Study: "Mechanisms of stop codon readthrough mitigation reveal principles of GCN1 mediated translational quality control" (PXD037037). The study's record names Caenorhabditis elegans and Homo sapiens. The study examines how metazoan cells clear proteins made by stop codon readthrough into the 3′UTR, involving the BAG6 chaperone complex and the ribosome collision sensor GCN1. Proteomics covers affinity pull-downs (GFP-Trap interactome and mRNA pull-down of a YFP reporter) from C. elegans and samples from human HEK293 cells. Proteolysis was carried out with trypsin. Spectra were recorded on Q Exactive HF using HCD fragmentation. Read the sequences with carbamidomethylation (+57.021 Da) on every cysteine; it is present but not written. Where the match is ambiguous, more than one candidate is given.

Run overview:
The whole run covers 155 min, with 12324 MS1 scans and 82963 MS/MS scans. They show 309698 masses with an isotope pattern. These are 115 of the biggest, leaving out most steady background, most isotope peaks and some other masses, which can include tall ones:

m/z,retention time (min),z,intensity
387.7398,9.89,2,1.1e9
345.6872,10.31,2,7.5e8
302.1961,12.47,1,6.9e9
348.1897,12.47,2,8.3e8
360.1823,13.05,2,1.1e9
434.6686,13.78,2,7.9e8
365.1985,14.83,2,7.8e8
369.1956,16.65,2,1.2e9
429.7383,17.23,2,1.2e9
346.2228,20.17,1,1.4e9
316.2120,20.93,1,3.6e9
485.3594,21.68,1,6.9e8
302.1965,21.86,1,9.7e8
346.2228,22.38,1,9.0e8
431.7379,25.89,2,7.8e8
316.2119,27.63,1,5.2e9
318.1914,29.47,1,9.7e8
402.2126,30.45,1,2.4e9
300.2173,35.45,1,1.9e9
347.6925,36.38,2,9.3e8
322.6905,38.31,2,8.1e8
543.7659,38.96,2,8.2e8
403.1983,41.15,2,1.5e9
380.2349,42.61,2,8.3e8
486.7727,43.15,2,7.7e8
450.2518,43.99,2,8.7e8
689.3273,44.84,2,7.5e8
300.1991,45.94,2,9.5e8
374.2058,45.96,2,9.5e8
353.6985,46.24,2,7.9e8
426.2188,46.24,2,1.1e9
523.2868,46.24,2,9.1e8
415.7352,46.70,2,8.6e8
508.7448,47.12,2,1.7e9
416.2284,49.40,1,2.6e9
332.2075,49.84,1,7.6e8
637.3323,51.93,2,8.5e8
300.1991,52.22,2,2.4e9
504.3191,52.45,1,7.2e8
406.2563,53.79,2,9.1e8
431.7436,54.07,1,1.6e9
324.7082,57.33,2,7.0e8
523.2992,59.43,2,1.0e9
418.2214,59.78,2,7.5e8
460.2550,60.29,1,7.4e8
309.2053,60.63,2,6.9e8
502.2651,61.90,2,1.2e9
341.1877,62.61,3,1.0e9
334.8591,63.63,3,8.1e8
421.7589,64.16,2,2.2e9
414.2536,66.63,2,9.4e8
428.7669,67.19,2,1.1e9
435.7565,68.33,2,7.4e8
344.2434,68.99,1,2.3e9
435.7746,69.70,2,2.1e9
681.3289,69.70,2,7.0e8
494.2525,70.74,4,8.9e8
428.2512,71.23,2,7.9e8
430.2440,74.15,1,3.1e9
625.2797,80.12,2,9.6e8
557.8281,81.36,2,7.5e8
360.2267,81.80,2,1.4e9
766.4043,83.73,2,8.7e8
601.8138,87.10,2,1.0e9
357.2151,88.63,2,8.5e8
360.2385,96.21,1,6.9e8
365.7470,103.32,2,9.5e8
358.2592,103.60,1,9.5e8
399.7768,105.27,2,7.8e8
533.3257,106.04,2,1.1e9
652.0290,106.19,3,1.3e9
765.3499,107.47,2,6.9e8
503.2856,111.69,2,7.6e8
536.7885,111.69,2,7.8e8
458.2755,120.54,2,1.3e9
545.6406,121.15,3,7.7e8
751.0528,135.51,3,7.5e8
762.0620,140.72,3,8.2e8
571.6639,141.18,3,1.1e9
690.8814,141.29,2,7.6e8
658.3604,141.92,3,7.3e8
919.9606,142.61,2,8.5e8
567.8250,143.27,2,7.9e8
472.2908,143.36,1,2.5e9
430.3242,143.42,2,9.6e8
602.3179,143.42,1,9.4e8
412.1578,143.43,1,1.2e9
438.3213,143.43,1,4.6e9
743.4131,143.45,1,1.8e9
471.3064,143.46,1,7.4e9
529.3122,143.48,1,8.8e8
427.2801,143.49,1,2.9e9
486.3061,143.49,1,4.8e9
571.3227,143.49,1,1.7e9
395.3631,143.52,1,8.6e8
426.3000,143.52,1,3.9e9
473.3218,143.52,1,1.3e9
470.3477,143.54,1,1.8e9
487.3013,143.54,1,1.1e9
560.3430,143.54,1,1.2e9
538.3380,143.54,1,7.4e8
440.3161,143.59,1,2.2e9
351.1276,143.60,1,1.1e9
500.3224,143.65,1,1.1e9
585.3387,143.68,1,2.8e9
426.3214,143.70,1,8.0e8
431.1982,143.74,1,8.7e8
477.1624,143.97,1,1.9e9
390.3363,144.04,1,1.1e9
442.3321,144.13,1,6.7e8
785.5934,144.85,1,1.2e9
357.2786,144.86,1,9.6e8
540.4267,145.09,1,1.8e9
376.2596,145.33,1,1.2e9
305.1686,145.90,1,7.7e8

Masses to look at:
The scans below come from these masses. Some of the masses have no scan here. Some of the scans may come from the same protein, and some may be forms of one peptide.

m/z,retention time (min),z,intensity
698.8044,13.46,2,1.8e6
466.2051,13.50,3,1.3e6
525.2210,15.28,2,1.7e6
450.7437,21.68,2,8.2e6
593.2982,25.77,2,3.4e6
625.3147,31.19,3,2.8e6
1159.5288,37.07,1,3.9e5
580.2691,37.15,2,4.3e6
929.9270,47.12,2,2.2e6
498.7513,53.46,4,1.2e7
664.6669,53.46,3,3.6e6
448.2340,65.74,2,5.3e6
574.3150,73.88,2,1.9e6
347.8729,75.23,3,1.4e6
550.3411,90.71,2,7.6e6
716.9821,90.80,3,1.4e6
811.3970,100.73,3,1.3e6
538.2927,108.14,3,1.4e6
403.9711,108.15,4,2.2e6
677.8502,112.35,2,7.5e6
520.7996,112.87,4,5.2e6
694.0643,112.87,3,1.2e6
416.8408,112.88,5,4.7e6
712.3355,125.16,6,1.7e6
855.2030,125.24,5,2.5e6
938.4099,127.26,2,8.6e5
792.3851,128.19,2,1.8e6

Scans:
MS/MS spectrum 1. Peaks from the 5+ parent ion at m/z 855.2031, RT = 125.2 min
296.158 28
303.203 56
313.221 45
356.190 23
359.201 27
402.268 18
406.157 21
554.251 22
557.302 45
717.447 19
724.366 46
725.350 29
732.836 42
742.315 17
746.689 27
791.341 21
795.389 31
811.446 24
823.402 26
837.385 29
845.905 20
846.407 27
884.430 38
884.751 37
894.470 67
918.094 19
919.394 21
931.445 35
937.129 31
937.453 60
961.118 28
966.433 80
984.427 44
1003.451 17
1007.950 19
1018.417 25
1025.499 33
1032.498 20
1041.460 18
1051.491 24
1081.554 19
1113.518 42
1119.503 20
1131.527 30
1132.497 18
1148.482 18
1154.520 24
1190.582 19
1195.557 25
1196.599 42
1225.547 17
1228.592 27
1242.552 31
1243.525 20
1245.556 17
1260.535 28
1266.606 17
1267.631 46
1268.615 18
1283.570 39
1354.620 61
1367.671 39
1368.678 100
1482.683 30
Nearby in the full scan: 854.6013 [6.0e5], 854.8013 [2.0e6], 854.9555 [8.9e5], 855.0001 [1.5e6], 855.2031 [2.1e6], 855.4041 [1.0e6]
Fragment ions: y(3)+ +VGK = 303.203, y(4)+ +V = 402.268, y(7)+ +TTL = 717.447, y(11)++ = 557.302, y(24)+++ = 884.430, y(25)+++ +T = 918.094, y(26)+++ +G = 937.129, b(9)+ = 984.427, b(10)+ +F = 1131.527, b(11)+ +E = 1260.535, y(25)-H2O++ = 1367.671, b(3)-H2O+ = 296.158, b(8)-H2O+ = 837.385, b(9)-H2O+ = 966.433, b(10)-H2O+ = 1113.518, b(11)-H2O+ = 1242.552, b(19)-H2O++ = 1007.950, b(23)-H2O++ = 1283.570, EFE internal = 406.157
Best match: EIAAEHGFEFEEAGTSVIDHHNYDQTLDSGDHTTLVVGK at M+3
Confidence: 85%
Source protein: Dolichyl-diphosphooligosaccharide--protein glycosyltransferase 48 kDa subunit (ostb-1, P45971)

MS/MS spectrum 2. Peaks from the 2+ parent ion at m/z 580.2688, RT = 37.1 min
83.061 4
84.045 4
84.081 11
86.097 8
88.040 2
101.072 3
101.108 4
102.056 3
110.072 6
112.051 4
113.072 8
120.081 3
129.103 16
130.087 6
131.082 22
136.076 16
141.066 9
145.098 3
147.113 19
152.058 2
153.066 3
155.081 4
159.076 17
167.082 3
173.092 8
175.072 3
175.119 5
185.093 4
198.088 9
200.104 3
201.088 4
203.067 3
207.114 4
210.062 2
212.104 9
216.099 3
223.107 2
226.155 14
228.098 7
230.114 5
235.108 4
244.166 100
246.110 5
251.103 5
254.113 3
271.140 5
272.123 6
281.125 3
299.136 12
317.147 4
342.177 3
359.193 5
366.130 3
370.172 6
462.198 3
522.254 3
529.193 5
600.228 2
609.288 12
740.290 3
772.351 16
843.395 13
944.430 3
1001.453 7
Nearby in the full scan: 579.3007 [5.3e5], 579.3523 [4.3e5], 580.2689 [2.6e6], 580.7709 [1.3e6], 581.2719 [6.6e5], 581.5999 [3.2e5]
Fragment ions: y(1)+ +K = 147.113, y(2)+ +P = 244.166, y(3)+ +D = 359.193, y(4)+ +Y = 522.254, y(5)+ +S = 609.288, y(6)+ +Y = 772.351, y(7)+ +A = 843.395, y(8)+ +T = 944.430, y(9)+ +G = 1001.453, b(2)+ +AS = 159.076, b(3)+ +G = 216.099, b(4)+ +T = 317.147, y(1)-H2O+ = 129.103, y(1)-NH3+ = 130.087, y(2)-H2O+ = 226.155, b(2)-H2O+ = 141.066, b(3)-H2O+ = 198.088, b(4)-H2O+ = 299.136, b(5)-H2O+ = 370.172, a(2)+ = 131.082, TA-CO internal = 145.098, TA-H2O internal = 155.081, TA internal = 173.092, AY-CO internal = 207.114, GTA-H2O internal = 212.104, YS-CO internal = 223.107, SGT-H2O internal = 228.098, GTA internal = 230.114, AY internal = 235.108, SGT internal = 246.110, YS internal = 251.103, SYD internal = 366.130, YSYD internal = 529.193, immonium K-NH3 = 84.081, immonium D = 88.040, immonium K = 101.108, immonium Y = 136.076
Best match: ASGTAYSYDPK
Confidence: 99%
Source protein: Dolichyl-diphosphooligosaccharide--protein glycosyltransferase 48 kDa subunit (ostb-1, P45971)

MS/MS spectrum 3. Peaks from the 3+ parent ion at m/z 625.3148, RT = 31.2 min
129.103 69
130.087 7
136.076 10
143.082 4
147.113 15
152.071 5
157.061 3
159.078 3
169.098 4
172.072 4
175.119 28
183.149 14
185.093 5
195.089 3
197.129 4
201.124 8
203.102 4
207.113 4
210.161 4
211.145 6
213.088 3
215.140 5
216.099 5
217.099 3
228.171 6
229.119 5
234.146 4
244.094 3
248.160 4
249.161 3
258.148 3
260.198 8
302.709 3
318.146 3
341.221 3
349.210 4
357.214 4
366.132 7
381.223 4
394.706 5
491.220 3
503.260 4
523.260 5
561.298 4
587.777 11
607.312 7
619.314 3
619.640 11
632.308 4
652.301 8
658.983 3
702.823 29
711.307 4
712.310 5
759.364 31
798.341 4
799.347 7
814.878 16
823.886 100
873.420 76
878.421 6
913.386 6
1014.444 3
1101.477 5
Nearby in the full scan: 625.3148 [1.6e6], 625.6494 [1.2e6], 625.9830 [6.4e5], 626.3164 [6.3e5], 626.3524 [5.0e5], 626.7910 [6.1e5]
Fragment ions: y(1)+ +R = 175.119, y(4)+ +QAE = 503.260, y(5)+ +E = 632.308, y(6)++ +R = 394.706, y(8)++ +QE = 523.260, y(9)++ +E = 587.777, y(10)++ +E = 652.301, y(11)++ +T = 702.823, y(12)++ +L = 759.364, y(13)++ +E = 823.886, y(14)++ +V = 873.420, b(2)+ +KV = 228.171, b(3)+ +E = 357.214, y(13)-H2O++ = 814.878, b(2)-H2O+ = 210.161, b(2)-NH3+ = 211.145, precursor-H2O+++ = 619.314, precursor-NH3+++ = 619.640, LT-H2O internal = 197.129, VE-CO internal = 201.124, LT internal = 215.140, VE internal = 229.119
Best match: KVELTEEQEREQAER
Confidence: 99%
Source protein: tRNA endonuclease vms-1 (vms-1, P34511)

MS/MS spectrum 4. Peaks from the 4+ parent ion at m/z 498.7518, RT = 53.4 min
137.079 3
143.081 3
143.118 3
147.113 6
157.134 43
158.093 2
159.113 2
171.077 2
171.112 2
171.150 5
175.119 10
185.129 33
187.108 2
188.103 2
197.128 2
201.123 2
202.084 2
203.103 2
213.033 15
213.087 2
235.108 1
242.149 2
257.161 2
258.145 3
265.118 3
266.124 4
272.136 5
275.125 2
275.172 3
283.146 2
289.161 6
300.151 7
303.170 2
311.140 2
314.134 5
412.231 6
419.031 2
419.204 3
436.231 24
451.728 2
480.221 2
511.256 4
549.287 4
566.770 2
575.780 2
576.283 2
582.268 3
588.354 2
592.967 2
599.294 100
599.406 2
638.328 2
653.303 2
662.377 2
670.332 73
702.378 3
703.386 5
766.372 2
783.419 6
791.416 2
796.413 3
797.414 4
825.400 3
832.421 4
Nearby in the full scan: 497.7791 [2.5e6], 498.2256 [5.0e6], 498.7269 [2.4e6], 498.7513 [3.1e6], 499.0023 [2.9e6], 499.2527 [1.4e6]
Fragment ions: y(1)+ +K = 147.113, y(2)+ +Q = 275.172, y(3)+ +H = 412.231, y(4)+ +H = 549.287, y(5)+ +L = 662.377, y(6)+ +E = 791.416, y(8)++ +TE = 511.256, y(9)++ +E = 575.780, y(14)+++ = 592.967, y(2)-H2O+ = 257.161, y(2)-NH3+ = 258.145, y(7)-H2O++ = 451.728, y(9)-H2O++ = 566.770, b(7)-NH3+ = 825.400, a(2)+ = 188.103, y(9)++ isotope = 576.283
Best match: NTLRLDEETEELHHQK
Confidence: 90%
Source protein: HTH cro/C1-type domain-containing protein (mbf-1, Q9XTV4)

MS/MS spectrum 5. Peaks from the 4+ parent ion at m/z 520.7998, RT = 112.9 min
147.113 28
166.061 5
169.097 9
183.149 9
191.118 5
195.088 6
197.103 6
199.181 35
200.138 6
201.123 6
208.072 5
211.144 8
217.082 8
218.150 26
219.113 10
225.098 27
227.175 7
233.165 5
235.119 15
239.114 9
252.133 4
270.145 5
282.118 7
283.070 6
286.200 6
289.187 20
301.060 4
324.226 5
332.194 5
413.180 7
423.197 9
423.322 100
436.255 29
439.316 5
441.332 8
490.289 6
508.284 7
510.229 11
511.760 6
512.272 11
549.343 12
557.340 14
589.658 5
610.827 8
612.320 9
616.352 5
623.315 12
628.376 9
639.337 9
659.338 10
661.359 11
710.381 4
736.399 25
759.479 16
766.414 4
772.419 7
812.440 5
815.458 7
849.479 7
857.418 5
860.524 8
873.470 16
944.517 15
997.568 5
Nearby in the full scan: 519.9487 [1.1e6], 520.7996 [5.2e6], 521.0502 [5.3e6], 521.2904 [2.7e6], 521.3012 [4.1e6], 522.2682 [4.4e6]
Fragment ions: y(1)+ +K = 147.113, y(2)+ +A = 218.150, y(3)+ +A = 289.187, y(4)+ +F = 436.255, y(5)+ +I = 549.343, y(7)+ +PL = 759.479, y(8)+ +T = 860.524, y(9)+ +H = 997.568, y(11)++ +PH = 616.352, y(15)++ = 815.458, y(16)+++ +H = 589.658, b(2)+ +LI = 227.175, b(5)+ +SHG = 508.284, b(7)+ +ID = 736.399, b(8)+ +I = 849.479, b(11)++ +PHH = 610.827, b(12)++ +T = 661.359, b(14)++ +PL = 766.414, y(2)-H2O+ = 200.138, y(2)-NH3+ = 201.123, y(9)-H2O++ = 490.289, a(2)+ = 199.181, SHG internal = 282.118, PLI internal = 324.226, IFA internal = 332.194, HGID internal = 423.197
Best match: LISHGIDIPHHTPLIFAAK
Confidence: 99%
Source protein: Autophagy-related protein 5 (atg-5, Q3V5I7)

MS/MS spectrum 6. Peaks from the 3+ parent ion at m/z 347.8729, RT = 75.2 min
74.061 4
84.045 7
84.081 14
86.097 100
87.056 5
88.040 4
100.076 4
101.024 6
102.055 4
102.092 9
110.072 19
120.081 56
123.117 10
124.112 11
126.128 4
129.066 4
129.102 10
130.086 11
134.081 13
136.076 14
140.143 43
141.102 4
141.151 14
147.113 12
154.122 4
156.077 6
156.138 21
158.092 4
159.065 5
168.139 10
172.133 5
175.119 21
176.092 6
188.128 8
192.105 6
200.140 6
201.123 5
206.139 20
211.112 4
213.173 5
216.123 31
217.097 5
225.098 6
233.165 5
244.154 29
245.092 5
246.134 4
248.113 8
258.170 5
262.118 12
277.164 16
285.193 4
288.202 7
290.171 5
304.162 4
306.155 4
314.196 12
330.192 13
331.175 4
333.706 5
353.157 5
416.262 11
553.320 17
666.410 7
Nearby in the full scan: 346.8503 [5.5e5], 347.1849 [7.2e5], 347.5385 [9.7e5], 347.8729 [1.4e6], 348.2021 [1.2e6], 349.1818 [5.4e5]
Fragment ions: y(1)+ +R = 175.119, y(2)+ +I = 288.202, y(3)+ +Q = 416.262, y(4)+ +H = 553.320, y(4)++ = 277.164, y(5)+ +L = 666.410, y(5)++ = 333.706, y(1)-NH3+ = 158.092, a(2)+ = 233.165, immonium Q-NH3 = 84.045, immonium L/I = 86.097, immonium N = 87.056, immonium H = 110.072, immonium F = 120.081
Best match: IFNLHQIR at M+1
Confidence: 80%
Source protein: SWI/SNF chromatin remodeling complex core catalytic subunit swsn-4 (swsn-4, G5EF53), if the peptide is right

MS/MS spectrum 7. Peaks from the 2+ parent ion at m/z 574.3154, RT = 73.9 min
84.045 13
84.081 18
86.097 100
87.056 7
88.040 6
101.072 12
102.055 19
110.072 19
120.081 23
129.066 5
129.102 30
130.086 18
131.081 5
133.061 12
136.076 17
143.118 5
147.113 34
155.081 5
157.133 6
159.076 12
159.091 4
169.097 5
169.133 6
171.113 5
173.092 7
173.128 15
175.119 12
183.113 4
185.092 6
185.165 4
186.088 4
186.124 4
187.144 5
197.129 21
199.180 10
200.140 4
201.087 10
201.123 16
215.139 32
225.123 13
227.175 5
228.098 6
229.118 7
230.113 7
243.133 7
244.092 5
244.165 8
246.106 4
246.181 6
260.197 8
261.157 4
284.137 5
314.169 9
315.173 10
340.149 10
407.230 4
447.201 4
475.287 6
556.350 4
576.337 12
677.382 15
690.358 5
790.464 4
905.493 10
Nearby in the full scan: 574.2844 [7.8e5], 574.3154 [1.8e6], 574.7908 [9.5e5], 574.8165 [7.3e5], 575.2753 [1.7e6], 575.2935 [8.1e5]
Fragment ions: y(1)+ +K = 147.113, y(2)+ +V = 246.181, y(4)+ +TQ = 475.287, y(5)+ +T = 576.337, y(6)+ +T = 677.382, y(7)+ +L = 790.464, y(8)+ +D = 905.493, b(2)+ +EL = 243.133, y(1)-H2O+ = 129.102, y(1)-NH3+ = 130.086, b(2)-H2O+ = 225.123, b(3)-H2O+ = 340.149, a(1)+ = 102.055, a(2)+ = 215.139, immonium E-H2O = 84.045, immonium K-NH3 = 84.081, immonium L/I = 86.097, immonium D = 88.040, immonium Q = 101.072
Best match: ELDLTTTQVK
Confidence: 99%
Source protein: Homeobox domain-containing protein (ceh-100, Q7K714)

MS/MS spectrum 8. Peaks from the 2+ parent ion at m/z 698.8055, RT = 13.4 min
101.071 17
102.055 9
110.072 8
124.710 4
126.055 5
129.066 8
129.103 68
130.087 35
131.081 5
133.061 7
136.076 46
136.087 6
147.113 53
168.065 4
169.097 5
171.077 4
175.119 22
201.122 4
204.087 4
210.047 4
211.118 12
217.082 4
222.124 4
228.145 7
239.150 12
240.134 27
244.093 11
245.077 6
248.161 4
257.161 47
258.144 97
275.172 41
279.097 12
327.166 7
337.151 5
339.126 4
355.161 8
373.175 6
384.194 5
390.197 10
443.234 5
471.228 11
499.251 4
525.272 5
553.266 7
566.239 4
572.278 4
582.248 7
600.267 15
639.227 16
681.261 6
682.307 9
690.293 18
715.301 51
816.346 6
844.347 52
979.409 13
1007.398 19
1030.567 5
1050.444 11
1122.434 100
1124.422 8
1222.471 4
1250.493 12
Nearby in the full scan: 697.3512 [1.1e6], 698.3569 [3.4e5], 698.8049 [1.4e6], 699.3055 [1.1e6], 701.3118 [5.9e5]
Fragment ions: y(1)+ +K = 147.113, y(2)+ +Q = 275.172, y(3)+ +D = 390.197, y(4)+ +Y = 553.266, y(5)+ +E = 682.307, b(2)+ +AR = 228.145, b(4)+ +NE = 471.228, b(5)+ +E = 600.267, b(6)+ +D = 715.301, b(7)+ +E = 844.347, b(8)+ +Y = 1007.398, b(9)+ +D = 1122.434, b(10)+ +Q = 1250.493, y(1)-H2O+ = 129.103, y(1)-NH3+ = 130.087, y(2)-H2O+ = 257.161, y(2)-NH3+ = 258.144, y(3)-NH3+ = 373.175, b(2)-NH3+ = 211.118, a(4)+ = 443.234, a(5)+ = 572.278, a(7)+ = 816.346, a(8)+ = 979.409, precursor-NH3++ = 690.293, ED-CO internal = 217.082, NE internal = 244.093, ED internal = 245.077, YD internal = 279.097, immonium Q = 101.071, immonium E = 102.055, immonium Y = 136.076
Best match: ARNEEDEYDQK
Confidence: 99%
Source protein: SWI/SNF chromatin remodeling complex core catalytic subunit swsn-4 (swsn-4, G5EF53)

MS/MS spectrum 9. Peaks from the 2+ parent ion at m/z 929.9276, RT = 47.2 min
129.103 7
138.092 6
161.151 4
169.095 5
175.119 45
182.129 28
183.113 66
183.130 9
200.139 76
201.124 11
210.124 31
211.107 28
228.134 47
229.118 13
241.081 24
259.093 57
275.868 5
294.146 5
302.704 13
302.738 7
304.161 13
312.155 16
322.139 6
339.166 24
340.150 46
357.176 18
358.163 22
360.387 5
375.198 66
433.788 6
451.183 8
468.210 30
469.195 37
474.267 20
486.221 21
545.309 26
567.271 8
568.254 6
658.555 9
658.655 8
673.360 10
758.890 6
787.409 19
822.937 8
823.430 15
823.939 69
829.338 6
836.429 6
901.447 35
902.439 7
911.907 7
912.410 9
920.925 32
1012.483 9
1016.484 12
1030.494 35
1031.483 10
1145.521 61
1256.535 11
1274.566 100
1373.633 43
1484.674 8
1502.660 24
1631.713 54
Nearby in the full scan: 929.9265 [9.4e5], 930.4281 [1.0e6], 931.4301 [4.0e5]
Fragment ions: y(1)+ +R = 175.119, y(2)+ +E = 304.161, y(3)+ +A = 375.198, y(4)+ +V = 474.267, y(5)+ +A = 545.309, y(6)+ +Q = 673.360, y(7)+ +N = 787.409, y(8)+ +N = 901.447, y(9)+ +E = 1030.494, y(10)+ +D = 1145.521, y(11)+ +E = 1274.566, y(12)+ +V = 1373.633, y(13)+ +E = 1502.660, y(14)+ +E = 1631.713, b(2)+ +QV = 228.134, b(3)+ +E = 357.176, b(4)+ +E = 486.221, b(13)+ = 1484.674, y(9)-H2O+ = 1012.483, y(11)-H2O+ = 1256.535, b(2)-H2O+ = 210.124, b(2)-NH3+ = 211.107, b(3)-H2O+ = 339.166, b(3)-NH3+ = 340.150, b(4)-H2O+ = 468.210, b(4)-NH3+ = 469.195, b(5)-H2O+ = 567.271, b(5)-NH3+ = 568.254, a(2)+ = 200.139, precursor-H2O++ = 920.925, VE-CO internal = 201.124, VE internal = 229.118, EE-H2O internal = 241.081, EE internal = 259.093, VEE internal = 358.163
Best match: QVEEVEDENNQAVAER
Confidence: 99%
Source protein: SWI/SNF chromatin remodeling complex core catalytic subunit swsn-4 (swsn-4, G5EF53)

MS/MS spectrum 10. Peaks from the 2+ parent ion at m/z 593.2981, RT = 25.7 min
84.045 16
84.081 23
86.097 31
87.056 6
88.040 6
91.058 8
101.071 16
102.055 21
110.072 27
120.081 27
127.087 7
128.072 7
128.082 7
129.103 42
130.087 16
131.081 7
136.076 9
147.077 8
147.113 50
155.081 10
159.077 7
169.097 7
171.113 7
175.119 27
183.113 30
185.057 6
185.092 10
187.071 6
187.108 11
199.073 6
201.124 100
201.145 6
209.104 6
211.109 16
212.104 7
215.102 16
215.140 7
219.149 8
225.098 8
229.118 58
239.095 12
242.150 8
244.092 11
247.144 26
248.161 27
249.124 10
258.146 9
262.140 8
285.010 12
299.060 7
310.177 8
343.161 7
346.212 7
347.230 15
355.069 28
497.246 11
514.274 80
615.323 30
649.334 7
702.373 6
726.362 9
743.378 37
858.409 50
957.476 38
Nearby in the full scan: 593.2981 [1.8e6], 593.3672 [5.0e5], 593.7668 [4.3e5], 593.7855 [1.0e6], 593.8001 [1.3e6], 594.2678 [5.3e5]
Fragment ions: y(1)+ +R = 175.119, y(4)+ +PNQ = 514.274, y(5)+ +T = 615.323, y(6)+ +Q = 743.378, y(7)+ +D = 858.409, y(8)+ +V = 957.476, b(2)+ +EV = 229.118, y(4)-NH3+ = 497.246, b(2)-H2O+ = 211.109, b(3)-H2O+ = 310.177, a(1)+ = 102.055, a(2)+ = 201.124, VD-CO internal = 187.108, PN internal = 212.104, VD internal = 215.102, DQ internal = 244.092, VDQ internal = 343.161, immonium E-H2O = 84.045, immonium N = 87.056, immonium D = 88.040, immonium Q = 101.071
Best match: EVVDQTPNQR
Confidence: 99%
Source protein: SWI/SNF chromatin remodeling complex core catalytic subunit swsn-4 (swsn-4, G5EF53)

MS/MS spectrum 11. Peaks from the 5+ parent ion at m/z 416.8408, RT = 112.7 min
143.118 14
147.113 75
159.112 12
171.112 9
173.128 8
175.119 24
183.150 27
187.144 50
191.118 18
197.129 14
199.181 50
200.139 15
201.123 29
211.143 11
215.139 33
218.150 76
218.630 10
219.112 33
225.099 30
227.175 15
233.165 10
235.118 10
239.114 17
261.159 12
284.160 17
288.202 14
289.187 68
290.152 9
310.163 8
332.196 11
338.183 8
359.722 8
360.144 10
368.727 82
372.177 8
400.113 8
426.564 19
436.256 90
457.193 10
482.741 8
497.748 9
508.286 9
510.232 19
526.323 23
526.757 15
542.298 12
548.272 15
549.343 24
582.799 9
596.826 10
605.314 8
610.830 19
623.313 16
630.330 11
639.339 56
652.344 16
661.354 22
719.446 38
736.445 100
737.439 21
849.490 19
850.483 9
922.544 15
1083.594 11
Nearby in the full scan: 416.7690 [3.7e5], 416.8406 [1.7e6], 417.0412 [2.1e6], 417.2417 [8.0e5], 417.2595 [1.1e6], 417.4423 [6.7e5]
The same neutral mass as scan 5, in a different charge state and at about the same time. Shared peaks include that scan's b(8)+, b(11)++, b(12)++, y(1)+, y(2)+, y(3)+, y(4)+ and y(5)+.
Fragment ions: y(1)+ +K = 147.113, y(2)+ +A = 218.150, y(3)+ +A = 289.187, y(4)+ +F = 436.256, y(4)++ = 218.630, y(5)+ +I = 549.343, b(2)+ +LI = 227.175, b(5)+ +SHG = 508.286, b(8)+ +IDI = 849.490, b(10)+ +PH = 1083.594, b(10)++ = 542.298, b(11)++ +H = 610.830, b(12)++ +T = 661.354, y(2)-H2O+ = 200.139, y(2)-NH3+ = 201.123, b(12)-H2O++ = 652.344, a(2)+ = 199.181, FAA internal = 290.152, IFA internal = 332.196, ISH internal = 338.183, PHH internal = 372.177
Best match: LISHGIDIPHHTPLIFAAK
Confidence: 99%
Source protein: Autophagy-related protein 5 (atg-5, Q3V5I7)

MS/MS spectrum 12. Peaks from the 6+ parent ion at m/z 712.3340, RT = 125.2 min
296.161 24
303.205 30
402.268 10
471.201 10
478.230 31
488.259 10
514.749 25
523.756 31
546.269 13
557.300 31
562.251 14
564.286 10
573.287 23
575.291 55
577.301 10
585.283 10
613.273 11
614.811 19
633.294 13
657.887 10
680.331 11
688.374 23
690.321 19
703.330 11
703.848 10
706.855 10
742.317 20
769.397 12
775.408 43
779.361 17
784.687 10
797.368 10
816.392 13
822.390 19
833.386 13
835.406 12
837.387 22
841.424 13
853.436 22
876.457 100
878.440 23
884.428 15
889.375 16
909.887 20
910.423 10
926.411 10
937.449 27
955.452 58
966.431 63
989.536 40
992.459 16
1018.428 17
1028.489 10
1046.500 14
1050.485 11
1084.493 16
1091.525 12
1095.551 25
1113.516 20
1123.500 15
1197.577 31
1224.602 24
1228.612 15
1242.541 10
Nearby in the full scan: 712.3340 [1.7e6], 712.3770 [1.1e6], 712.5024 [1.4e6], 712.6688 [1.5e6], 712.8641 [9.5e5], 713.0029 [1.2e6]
Fragment ions: y(3)+ +VGK = 303.205, y(4)+ +V = 402.268, y(11)++ = 557.300, y(12)+ +D = 1228.612, y(12)++ = 614.811, y(19)++ = 1050.485, y(21)+++ +DH = 784.687, y(22)+++ +I = 822.390, y(24)+++ +SV = 884.428, b(3)-H2O+ = 296.161, b(6)-H2O+ = 633.294, b(7)-H2O+ = 690.321, b(8)-H2O+ = 837.387, b(9)-H2O+ = 966.431, b(10)-H2O+ = 1113.516, b(11)-H2O+ = 1242.541
Best match: EIAAEHGFEFEEAGTSVIDHHNYDQTLDSGDHTTLVVGK
Confidence: 60%
Source protein: Dolichyl-diphosphooligosaccharide--protein glycosyltransferase 48 kDa subunit (ostb-1, P45971), if the peptide is right

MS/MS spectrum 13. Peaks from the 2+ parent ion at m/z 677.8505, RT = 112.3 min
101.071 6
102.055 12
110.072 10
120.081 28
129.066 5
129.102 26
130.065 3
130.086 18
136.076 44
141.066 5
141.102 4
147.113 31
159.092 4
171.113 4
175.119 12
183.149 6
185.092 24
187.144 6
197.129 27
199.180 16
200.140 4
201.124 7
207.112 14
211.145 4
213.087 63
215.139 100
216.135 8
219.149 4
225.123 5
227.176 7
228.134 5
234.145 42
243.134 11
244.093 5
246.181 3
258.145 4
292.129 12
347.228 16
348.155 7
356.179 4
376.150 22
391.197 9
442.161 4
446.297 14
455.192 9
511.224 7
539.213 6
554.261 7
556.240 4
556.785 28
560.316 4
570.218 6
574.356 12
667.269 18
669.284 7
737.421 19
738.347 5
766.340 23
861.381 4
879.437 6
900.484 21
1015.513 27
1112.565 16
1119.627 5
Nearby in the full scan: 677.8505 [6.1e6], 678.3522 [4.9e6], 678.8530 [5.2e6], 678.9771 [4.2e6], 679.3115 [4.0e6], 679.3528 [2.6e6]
Fragment ions: y(1)+ +K = 147.113, y(2)+ +S = 234.145, y(3)+ +I = 347.228, y(4)+ +V = 446.297, y(5)+ +Q = 574.356, y(6)+ +Y = 737.421, y(7)+ +Y = 900.484, y(8)+ +D = 1015.513, y(9)+ +P = 1112.565, y(9)++ = 556.785, b(2)+ +EL = 243.134, y(1)-H2O+ = 129.102, y(1)-NH3+ = 130.086, y(2)-H2O+ = 216.135, b(2)-H2O+ = 225.123, a(1)+ = 102.055, a(2)+ = 215.139, LP-CO internal = 183.149, PD-CO internal = 185.092, QV-CO internal = 200.140, IS internal = 201.124, LP internal = 211.145, PD internal = 213.087, QV internal = 228.134, YQ internal = 292.129, PDY internal = 376.150, YQV internal = 391.197, DYY internal = 442.161, YYQ internal = 455.192, PDYY internal = 539.213, YYQV internal = 554.261, DYYQ internal = 570.218, PDYYQ internal = 667.269, PDYYQV internal = 766.340, immonium Q = 101.071, immonium Y = 136.076
Best match: ELPDYYQVISK
Confidence: 99%
Source protein: SWI/SNF chromatin remodeling complex core catalytic subunit swsn-4 (swsn-4, G5EF53)

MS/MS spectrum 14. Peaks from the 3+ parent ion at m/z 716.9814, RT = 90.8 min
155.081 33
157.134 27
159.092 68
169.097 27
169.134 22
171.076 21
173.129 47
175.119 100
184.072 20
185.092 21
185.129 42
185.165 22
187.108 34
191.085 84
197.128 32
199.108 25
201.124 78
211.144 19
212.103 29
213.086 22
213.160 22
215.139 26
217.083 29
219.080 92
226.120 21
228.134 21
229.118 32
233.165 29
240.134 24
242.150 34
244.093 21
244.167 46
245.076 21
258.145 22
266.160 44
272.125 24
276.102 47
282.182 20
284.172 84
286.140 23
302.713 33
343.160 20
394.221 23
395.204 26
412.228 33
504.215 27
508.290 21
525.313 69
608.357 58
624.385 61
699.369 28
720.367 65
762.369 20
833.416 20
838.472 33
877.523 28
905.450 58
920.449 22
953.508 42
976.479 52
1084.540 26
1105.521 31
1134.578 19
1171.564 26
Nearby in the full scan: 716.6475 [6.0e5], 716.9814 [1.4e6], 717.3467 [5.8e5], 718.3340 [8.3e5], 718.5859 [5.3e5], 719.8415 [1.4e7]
Fragment ions: y(2)+ +HK = 284.172, y(3)+ +Q = 412.228, y(4)+ +L = 525.313, y(5)+ +V = 624.385, y(7)+ +DV = 838.472, y(8)+ +D = 953.508, y(9)+ +M = 1084.540, y(10)+ +S = 1171.564, b(2)+ +M[+15.9949]A = 219.080, b(3)+ +G = 276.102, b(5)+ +LD = 504.215, y(2)-H2O+ = 266.160, y(3)-H2O+ = 394.221, y(3)-NH3+ = 395.204, y(4)-NH3+ = 508.290, b(2)-CH4SO+ = 155.081, b(3)-CH4SO+ = 212.103, a(2)+ = 191.085, AGL internal = 242.150, GLD internal = 286.140
Best match: M[+15.9949]AGLDENDDSMDDVVLQHK at M+1
Confidence: 99%
Source protein: SWI/SNF chromatin remodeling complex core catalytic subunit swsn-4 (swsn-4, G5EF53)

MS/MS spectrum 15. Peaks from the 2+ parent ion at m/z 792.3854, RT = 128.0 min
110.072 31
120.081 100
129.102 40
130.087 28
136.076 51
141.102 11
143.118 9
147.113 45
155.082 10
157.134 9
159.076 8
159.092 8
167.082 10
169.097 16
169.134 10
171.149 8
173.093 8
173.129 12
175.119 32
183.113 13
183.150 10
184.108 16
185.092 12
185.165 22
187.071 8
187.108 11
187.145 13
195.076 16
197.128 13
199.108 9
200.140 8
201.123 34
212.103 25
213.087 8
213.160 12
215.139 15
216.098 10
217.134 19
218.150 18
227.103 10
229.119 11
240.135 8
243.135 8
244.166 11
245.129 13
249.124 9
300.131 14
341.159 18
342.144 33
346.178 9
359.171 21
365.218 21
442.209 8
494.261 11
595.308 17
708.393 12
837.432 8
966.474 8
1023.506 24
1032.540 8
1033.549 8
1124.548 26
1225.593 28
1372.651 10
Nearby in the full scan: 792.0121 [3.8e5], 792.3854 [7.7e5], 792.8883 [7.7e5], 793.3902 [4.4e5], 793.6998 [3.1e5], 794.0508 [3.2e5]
Fragment ions: y(1)+ +K = 147.113, y(2)+ +A = 218.150, y(3)+ +F = 365.218, y(4)+ +E = 494.261, y(5)+ +T = 595.308, y(6)+ +L = 708.393, y(7)+ +E = 837.432, y(8)+ +E = 966.474, y(9)+ +G = 1023.506, y(10)+ +T = 1124.548, y(11)+ +T = 1225.593, y(12)+ +F = 1372.651, b(2)+ +NP = 212.103, b(3)+ +F = 359.171, y(1)-H2O+ = 129.102, y(1)-NH3+ = 130.087, y(2)-H2O+ = 200.140, y(2)-NH3+ = 201.123, b(2)-NH3+ = 195.076, b(3)-H2O+ = 341.159, b(3)-NH3+ = 342.144, b(4)-H2O+ = 442.209, a(2)+ = 184.108, TG internal = 159.076, GE internal = 187.071, LT-CO internal = 187.145, LT-H2O internal = 197.128, LT internal = 215.139, PF-CO internal = 217.134, EL internal = 243.135, PF internal = 245.129, FT internal = 249.124, PFT internal = 346.178, immonium F = 120.081
Best match: NPFTTGEELTEFAK
Confidence: 99%
Source protein: Homeobox domain-containing protein (ceh-100, Q7K714)

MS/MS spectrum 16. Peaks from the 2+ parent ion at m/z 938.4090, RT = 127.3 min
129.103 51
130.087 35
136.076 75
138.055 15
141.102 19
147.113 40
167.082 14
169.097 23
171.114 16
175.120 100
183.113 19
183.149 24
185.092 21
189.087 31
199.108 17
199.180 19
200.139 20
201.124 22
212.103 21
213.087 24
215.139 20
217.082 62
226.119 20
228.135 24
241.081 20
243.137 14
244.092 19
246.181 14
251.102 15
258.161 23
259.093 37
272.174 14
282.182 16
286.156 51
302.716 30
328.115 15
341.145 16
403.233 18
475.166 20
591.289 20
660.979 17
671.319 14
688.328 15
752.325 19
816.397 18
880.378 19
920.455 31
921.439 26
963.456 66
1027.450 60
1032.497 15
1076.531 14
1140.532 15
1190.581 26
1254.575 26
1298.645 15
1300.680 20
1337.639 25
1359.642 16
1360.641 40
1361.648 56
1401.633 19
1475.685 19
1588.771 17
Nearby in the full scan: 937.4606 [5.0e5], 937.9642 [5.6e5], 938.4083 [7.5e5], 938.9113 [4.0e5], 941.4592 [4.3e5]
Fragment ions: y(1)+ +R = 175.120, y(3)+ +ID = 403.233, y(6)+ +SM[+15.9949]D = 752.325, y(7)+ +Q = 880.378, y(8)+ +F = 1027.450, y(9)+ +I = 1140.532, y(10)+ +N = 1254.575, y(11)+ +F = 1401.633, b(2)+ +SE = 217.082, b(4)+ +EE = 475.166, y(6)-CH4SO+ = 688.328, y(8)-CH4SO+ = 963.456, y(9)-CH4SO+ = 1076.531, y(10)-CH4SO+ = 1190.581, y(11)-CH4SO+ = 1337.639, b(3)-H2O+ = 328.115, a(2)+ = 189.087
Best match: SEEEFNIFQSM[+15.9949]DIDR
Confidence: 99%
Source protein: SWI/SNF chromatin remodeling complex core catalytic subunit swsn-4 (swsn-4, G5EF53)

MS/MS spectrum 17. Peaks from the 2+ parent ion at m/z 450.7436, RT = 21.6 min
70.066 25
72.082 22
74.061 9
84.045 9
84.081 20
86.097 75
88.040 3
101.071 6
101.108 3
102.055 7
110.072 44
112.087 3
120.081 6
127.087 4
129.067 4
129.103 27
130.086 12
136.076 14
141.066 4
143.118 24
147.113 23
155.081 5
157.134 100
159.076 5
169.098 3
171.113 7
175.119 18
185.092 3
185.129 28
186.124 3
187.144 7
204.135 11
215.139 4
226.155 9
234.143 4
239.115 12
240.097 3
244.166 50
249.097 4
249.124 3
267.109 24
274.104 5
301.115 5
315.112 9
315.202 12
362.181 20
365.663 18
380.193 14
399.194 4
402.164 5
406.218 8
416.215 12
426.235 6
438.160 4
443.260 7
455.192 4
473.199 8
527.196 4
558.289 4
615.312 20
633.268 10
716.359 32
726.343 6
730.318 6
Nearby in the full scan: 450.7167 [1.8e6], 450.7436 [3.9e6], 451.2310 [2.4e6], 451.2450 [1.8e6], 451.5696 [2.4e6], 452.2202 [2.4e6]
Fragment ions: y(1)+ +K = 147.113, y(2)+ +P = 244.166, y(3)+ +A = 315.202, y(4)+ +Q = 443.260, y(5)+ +D = 558.289, y(6)+ +G = 615.312, y(7)+ +T = 716.359, b(2)+ +AL = 185.129, y(1)-H2O+ = 129.103, y(1)-NH3+ = 130.086, y(2)-H2O+ = 226.155, y(4)-NH3+ = 426.235, y(8)-H2O++ = 406.218, a(2)+ = 157.134, TG-H2O internal = 141.066, TG internal = 159.076, AP internal = 169.098, LT-CO internal = 187.144, LT internal = 215.139, TGD internal = 274.104, GDQ internal = 301.115, TGDQ internal = 402.164, immonium P = 70.066, immonium T = 74.061, immonium Q-NH3 = 84.045, immonium K-NH3 = 84.081, immonium L/I = 86.097, immonium D = 88.040, immonium Q = 101.071, immonium K = 101.108
Best match: ALTGDQAPK
Confidence: 99%
Source protein: SWI/SNF chromatin remodeling complex core catalytic subunit swsn-4 (swsn-4, G5EF53)

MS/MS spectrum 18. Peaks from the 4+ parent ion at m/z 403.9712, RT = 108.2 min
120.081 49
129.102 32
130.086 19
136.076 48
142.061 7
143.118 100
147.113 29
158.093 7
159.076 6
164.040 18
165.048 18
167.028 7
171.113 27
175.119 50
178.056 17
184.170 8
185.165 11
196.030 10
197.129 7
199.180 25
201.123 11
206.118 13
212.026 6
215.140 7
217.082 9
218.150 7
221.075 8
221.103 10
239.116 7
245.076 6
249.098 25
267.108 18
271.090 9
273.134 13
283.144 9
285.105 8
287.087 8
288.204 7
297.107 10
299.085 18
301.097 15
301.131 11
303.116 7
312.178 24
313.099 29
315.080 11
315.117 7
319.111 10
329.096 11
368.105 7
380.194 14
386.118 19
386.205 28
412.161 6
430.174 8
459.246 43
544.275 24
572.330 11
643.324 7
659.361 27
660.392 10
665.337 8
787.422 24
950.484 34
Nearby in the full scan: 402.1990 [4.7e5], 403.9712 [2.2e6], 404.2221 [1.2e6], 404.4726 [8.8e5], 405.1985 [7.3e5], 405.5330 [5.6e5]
Fragment ions: y(1)+ +R = 175.119, y(2)+ +H = 312.178, y(3)+ +F = 459.246, y(4)+ +L = 572.330, y(5)+ +S = 659.361, y(6)+ +Q = 787.422, y(7)+ +Y = 950.484, y(8)++ +H = 544.275, y(10)++ +LE = 665.337, b(2)+ +AV = 171.113, y(1)-NH3+ = 158.093, a(2)+ = 143.118, SL internal = 201.123, EH-CO internal = 239.116, EH-H2O internal = 249.098, EH internal = 267.108, HY-CO internal = 273.134, HY internal = 301.131, LEH internal = 380.194, EHY-H2O internal = 412.161, EHY internal = 430.174, immonium F = 120.081, immonium Y = 136.076
Best match: AVLLEHYQSLFHR
Confidence: 99%
Source protein: tRNA endonuclease vms-1 (vms-1, P34511)

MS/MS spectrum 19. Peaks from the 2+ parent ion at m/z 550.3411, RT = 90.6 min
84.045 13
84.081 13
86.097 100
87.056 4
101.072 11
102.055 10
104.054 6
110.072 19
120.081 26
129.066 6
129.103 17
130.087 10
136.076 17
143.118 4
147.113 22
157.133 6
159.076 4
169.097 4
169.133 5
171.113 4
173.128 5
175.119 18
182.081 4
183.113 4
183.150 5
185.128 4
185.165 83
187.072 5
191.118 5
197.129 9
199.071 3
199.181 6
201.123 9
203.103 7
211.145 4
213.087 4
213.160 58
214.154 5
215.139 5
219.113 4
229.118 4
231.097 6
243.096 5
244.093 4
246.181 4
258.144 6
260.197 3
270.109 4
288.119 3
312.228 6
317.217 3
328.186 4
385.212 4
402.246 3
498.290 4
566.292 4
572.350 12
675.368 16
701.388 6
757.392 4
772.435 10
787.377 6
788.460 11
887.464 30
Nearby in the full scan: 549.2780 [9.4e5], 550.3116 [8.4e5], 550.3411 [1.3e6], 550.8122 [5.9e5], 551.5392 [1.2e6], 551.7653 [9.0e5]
Fragment ions: y(1)+ +K = 147.113, y(2)+ +V = 246.181, y(3)+ +A = 317.217, y(7)+ = 675.368, y(8)+ +L = 788.460, b(2)+ +VL = 213.160, b(3)+ +V = 312.228, y(1)-H2O+ = 129.103, y(1)-NH3+ = 130.087, a(2)+ = 185.165, LG-CO internal = 143.118, GE-CO internal = 159.076, LG internal = 171.113, GE internal = 187.072, ET-CO internal = 203.103, ET-H2O internal = 213.087, ET internal = 231.097, GET-H2O internal = 270.109, GET internal = 288.119, immonium E-H2O = 84.045, immonium K-NH3 = 84.081, immonium L/I = 86.097, immonium E = 102.055
Best match: VLVLGETAAVK
Confidence: 99%
Source protein: Dolichyl-diphosphooligosaccharide--protein glycosyltransferase 48 kDa subunit (ostb-1, P45971)

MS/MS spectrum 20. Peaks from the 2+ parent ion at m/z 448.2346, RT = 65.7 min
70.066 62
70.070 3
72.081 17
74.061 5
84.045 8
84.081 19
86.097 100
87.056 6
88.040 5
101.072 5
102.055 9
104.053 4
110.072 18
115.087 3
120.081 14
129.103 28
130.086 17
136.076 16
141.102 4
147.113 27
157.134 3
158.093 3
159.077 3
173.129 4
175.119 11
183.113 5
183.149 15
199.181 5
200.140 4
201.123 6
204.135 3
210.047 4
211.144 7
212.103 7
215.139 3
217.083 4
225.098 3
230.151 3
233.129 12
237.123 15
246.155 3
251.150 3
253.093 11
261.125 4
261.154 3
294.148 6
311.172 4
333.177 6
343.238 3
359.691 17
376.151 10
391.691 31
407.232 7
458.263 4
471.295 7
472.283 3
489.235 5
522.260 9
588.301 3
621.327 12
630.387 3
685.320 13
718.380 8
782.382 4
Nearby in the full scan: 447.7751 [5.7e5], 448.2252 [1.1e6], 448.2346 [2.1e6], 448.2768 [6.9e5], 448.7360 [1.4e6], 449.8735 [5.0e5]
Fragment ions: y(1)+ +K = 147.113, y(2)+ +M[+15.9949] = 294.148, y(3)+ +L = 407.232, y(4)+ +D = 522.260, y(5)+ +Y = 685.320, y(6)+ +P = 782.382, y(6)++ = 391.691, b(2)+ +LP = 211.144, b(4)+ +YD = 489.235, y(1)-H2O+ = 129.103, y(1)-NH3+ = 130.086, y(2)-CH4SO+ = 230.151, y(4)-CH4SO+ = 458.263, y(5)-CH4SO+ = 621.327, y(6)-CH4SO+ = 718.380, y(6)-CH4SO++ = 359.691, a(2)+ = 183.149, PY-CO internal = 233.129, PY internal = 261.125, PYD internal = 376.151, immonium P = 70.066, immonium K-NH3 = 84.081, immonium L/I = 86.097, immonium D = 88.040, immonium M = 104.053, immonium Y = 136.076
Best match: LPYDLM[+15.9949]K
Confidence: 99%
Source protein: SWI/SNF chromatin remodeling complex core catalytic subunit swsn-4 (swsn-4, G5EF53)

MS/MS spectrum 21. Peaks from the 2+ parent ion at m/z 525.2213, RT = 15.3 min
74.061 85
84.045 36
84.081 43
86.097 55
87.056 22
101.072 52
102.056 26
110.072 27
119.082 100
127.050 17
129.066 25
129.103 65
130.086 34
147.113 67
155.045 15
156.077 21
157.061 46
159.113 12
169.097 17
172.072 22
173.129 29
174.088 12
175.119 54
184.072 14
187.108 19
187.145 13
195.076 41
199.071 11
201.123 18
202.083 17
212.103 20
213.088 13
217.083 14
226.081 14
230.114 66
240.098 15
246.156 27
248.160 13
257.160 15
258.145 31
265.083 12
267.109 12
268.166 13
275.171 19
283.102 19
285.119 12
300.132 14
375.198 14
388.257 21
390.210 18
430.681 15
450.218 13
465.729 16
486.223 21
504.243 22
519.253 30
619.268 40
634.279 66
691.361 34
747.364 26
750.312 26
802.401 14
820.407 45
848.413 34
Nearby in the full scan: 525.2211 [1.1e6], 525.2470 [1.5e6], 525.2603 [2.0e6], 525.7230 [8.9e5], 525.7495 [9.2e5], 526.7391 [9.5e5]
Fragment ions: y(1)+ +R = 175.119, y(2)+ +A = 246.156, y(3)+ +E = 375.198, y(4)+ +E = 504.243, y(5)+ +D = 619.268, y(6)+ +M = 750.312, b(2)+ +GN = 172.072, b(3)+ +Q = 300.132, y(7)-H2O++ = 430.681, b(2)-NH3+ = 155.045, b(3)-NH3+ = 283.102, immonium E-H2O = 84.045, immonium N = 87.056, immonium Q = 101.072, immonium E = 102.056
Best match: GNQMDEEAR
Confidence: 99%
Source protein: SWI/SNF chromatin remodeling complex core catalytic subunit swsn-4 (swsn-4, G5EF53)

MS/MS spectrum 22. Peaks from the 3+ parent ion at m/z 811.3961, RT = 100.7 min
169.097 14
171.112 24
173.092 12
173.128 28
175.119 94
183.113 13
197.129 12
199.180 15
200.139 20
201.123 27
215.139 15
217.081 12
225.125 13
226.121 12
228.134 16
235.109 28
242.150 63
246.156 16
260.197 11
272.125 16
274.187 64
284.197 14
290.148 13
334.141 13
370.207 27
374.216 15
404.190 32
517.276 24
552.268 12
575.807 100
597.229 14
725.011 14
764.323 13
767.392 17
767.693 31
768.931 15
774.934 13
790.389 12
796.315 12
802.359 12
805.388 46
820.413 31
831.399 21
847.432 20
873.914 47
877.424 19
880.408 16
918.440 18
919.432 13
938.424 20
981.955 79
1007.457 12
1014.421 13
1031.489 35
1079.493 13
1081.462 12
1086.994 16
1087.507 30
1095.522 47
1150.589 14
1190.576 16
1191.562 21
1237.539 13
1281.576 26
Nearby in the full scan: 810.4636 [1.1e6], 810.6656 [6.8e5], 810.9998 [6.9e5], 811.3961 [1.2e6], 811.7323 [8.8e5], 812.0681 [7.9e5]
Fragment ions: y(1)+ +R = 175.119, y(2)+ +V = 274.187, y(7)+ = 847.432, y(9)+ +FR = 1150.589, y(9)++ = 575.807, y(14)++ = 805.388, y(15)++ +H = 873.914, y(16)++ +E = 938.424, y(17)++ +S = 981.955, y(18)++ +V = 1031.489, y(19)++ +Q = 1095.522, b(2)+ +LQ = 242.150, b(3)+ +Q = 370.207, b(12)+ = 1281.576, y(19)-NH3++ = 1086.994, b(2)-NH3+ = 225.125, QV-CO internal = 200.139, SE internal = 217.081, QV internal = 228.134
Best match: LQQVSEHGAESDFRAEMLEVR at M+1
Confidence: 99%
Source protein: tRNA endonuclease vms-1 (vms-1, P34511)

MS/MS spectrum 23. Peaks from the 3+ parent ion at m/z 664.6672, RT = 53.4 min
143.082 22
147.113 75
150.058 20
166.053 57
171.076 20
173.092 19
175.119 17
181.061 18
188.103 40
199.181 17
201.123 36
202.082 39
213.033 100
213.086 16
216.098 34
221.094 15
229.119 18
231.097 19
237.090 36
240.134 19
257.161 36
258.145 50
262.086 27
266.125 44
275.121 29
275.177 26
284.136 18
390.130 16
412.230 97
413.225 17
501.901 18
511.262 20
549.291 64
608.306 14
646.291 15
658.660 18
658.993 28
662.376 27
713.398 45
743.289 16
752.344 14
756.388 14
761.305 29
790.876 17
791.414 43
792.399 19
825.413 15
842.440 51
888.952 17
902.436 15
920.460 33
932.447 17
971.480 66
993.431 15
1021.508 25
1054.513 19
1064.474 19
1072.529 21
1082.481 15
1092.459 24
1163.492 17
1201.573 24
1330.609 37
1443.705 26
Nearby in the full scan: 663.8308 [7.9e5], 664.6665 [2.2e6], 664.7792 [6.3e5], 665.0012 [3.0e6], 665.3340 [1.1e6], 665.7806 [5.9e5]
The same neutral mass as scan 4, in a different charge state and at about the same time. The peaks in common include that scan's y(1)+, y(2)+, y(3)+, y(4)+, y(5)+, y(6)+ and y(8)++.
Fragment ions: y(1)+ +K = 147.113, y(2)+ +Q = 275.177, y(3)+ +H = 412.230, y(4)+ +H = 549.291, y(5)+ +L = 662.376, y(6)+ +E = 791.414, y(7)+ +E = 920.460, y(8)+ +T = 1021.508, y(8)++ = 511.262, y(14)++ = 888.952, b(2)+ +NT = 216.098, b(6)+ = 713.398, b(7)+ +E = 842.440, b(8)+ +E = 971.480, b(9)+ +T = 1072.529, b(10)+ +E = 1201.573, b(11)+ +E = 1330.609, b(12)+ +L = 1443.705, b(13)++ +H = 790.876, y(2)-H2O+ = 257.161, y(2)-NH3+ = 258.145, b(7)-NH3+ = 825.413, b(9)-H2O+ = 1054.513, a(2)+ = 188.103, precursor-H2O+++ = 658.660, precursor-NH3+++ = 658.993, LD-CO internal = 201.123, ET-H2O internal = 213.086, LD internal = 229.119, ET internal = 231.097, HQ internal = 266.125
Best match: NTLRLDEETEELHHQK
Confidence: 99%
Source protein: HTH cro/C1-type domain-containing protein (mbf-1, Q9XTV4)

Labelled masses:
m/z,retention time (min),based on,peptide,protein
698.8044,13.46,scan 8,ARNEEDEYDQK,swsn-4
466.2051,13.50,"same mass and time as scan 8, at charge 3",ARNEEDEYDQK,swsn-4
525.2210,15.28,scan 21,GNQMDEEAR,swsn-4
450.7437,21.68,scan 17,ALTGDQAPK,swsn-4
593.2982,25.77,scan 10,EVVDQTPNQR,swsn-4
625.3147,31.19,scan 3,KVELTEEQEREQAER,vms-1
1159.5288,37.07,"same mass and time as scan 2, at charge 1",ASGTAYSYDPK,ostb-1
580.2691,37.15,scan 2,ASGTAYSYDPK,ostb-1
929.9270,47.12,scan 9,QVEEVEDENNQAVAER,swsn-4
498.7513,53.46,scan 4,NTLRLDEETEELHHQK,mbf-1
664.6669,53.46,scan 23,NTLRLDEETEELHHQK,mbf-1
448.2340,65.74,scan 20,LPYDLM[+15.9949]K,swsn-4
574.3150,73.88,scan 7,ELDLTTTQVK,ceh-100
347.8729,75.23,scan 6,IFNLHQIR at M+1 (uncertain),"swsn-4, if the peptide is right"
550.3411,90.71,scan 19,VLVLGETAAVK,ostb-1
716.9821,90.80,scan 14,M[+15.9949]AGLDENDDSMDDVVLQHK at M+1,swsn-4
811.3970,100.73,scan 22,LQQVSEHGAESDFRAEMLEVR at M+1,vms-1
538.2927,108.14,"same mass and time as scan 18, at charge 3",AVLLEHYQSLFHR,vms-1
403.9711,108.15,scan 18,AVLLEHYQSLFHR,vms-1
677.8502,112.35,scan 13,ELPDYYQVISK,swsn-4
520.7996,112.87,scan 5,LISHGIDIPHHTPLIFAAK,atg-5
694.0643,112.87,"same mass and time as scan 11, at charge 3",LISHGIDIPHHTPLIFAAK,atg-5
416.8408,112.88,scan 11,LISHGIDIPHHTPLIFAAK,atg-5
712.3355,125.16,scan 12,EIAAEHGFEFEEAGTSVIDHHNYDQTLDSGDHTTLVVGK (uncertain),"ostb-1, if the peptide is right"
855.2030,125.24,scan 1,EIAAEHGFEFEEAGTSVIDHHNYDQTLDSGDHTTLVVGK at M+3,ostb-1
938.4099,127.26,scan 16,SEEEFNIFQSM[+15.9949]DIDR,swsn-4
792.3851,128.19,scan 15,NPFTTGEELTEFAK,ceh-100

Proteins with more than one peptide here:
- Scans 1, 2 and 19: 3 peptides of Dolichyl-diphosphooligosaccharide--protein glycosyltransferase 48 kDa subunit (ostb-1, P45971). These scans cover residues 23-33, 116-154 and 195-205 of its 445 residues. Scan 12 may belong here too.
- Scans 3, 18 and 22: 3 peptides of tRNA endonuclease vms-1 (vms-1, P34511). These scans cover residues 74-86, 308-328 and 512-526 of its 618 residues.
- Scans 7 and 15: 2 peptides of Homeobox domain-containing protein (ceh-100, Q7K714). These scans cover residues 141-150 and 305-318 of its 1345 residues.
- Scans 8, 9, 10, 13, 14, 16, 17, 20 and 21: 9 peptides of SWI/SNF chromatin remodeling complex core catalytic subunit swsn-4 (swsn-4, G5EF53). These scans cover residues 146-152, 400-408, 419-427, 488-498, 1046-1060, 1103-1112, 1133-1148, 1156-1174 and 1216-1226 of its 1474 residues. Scan 6 may belong here too.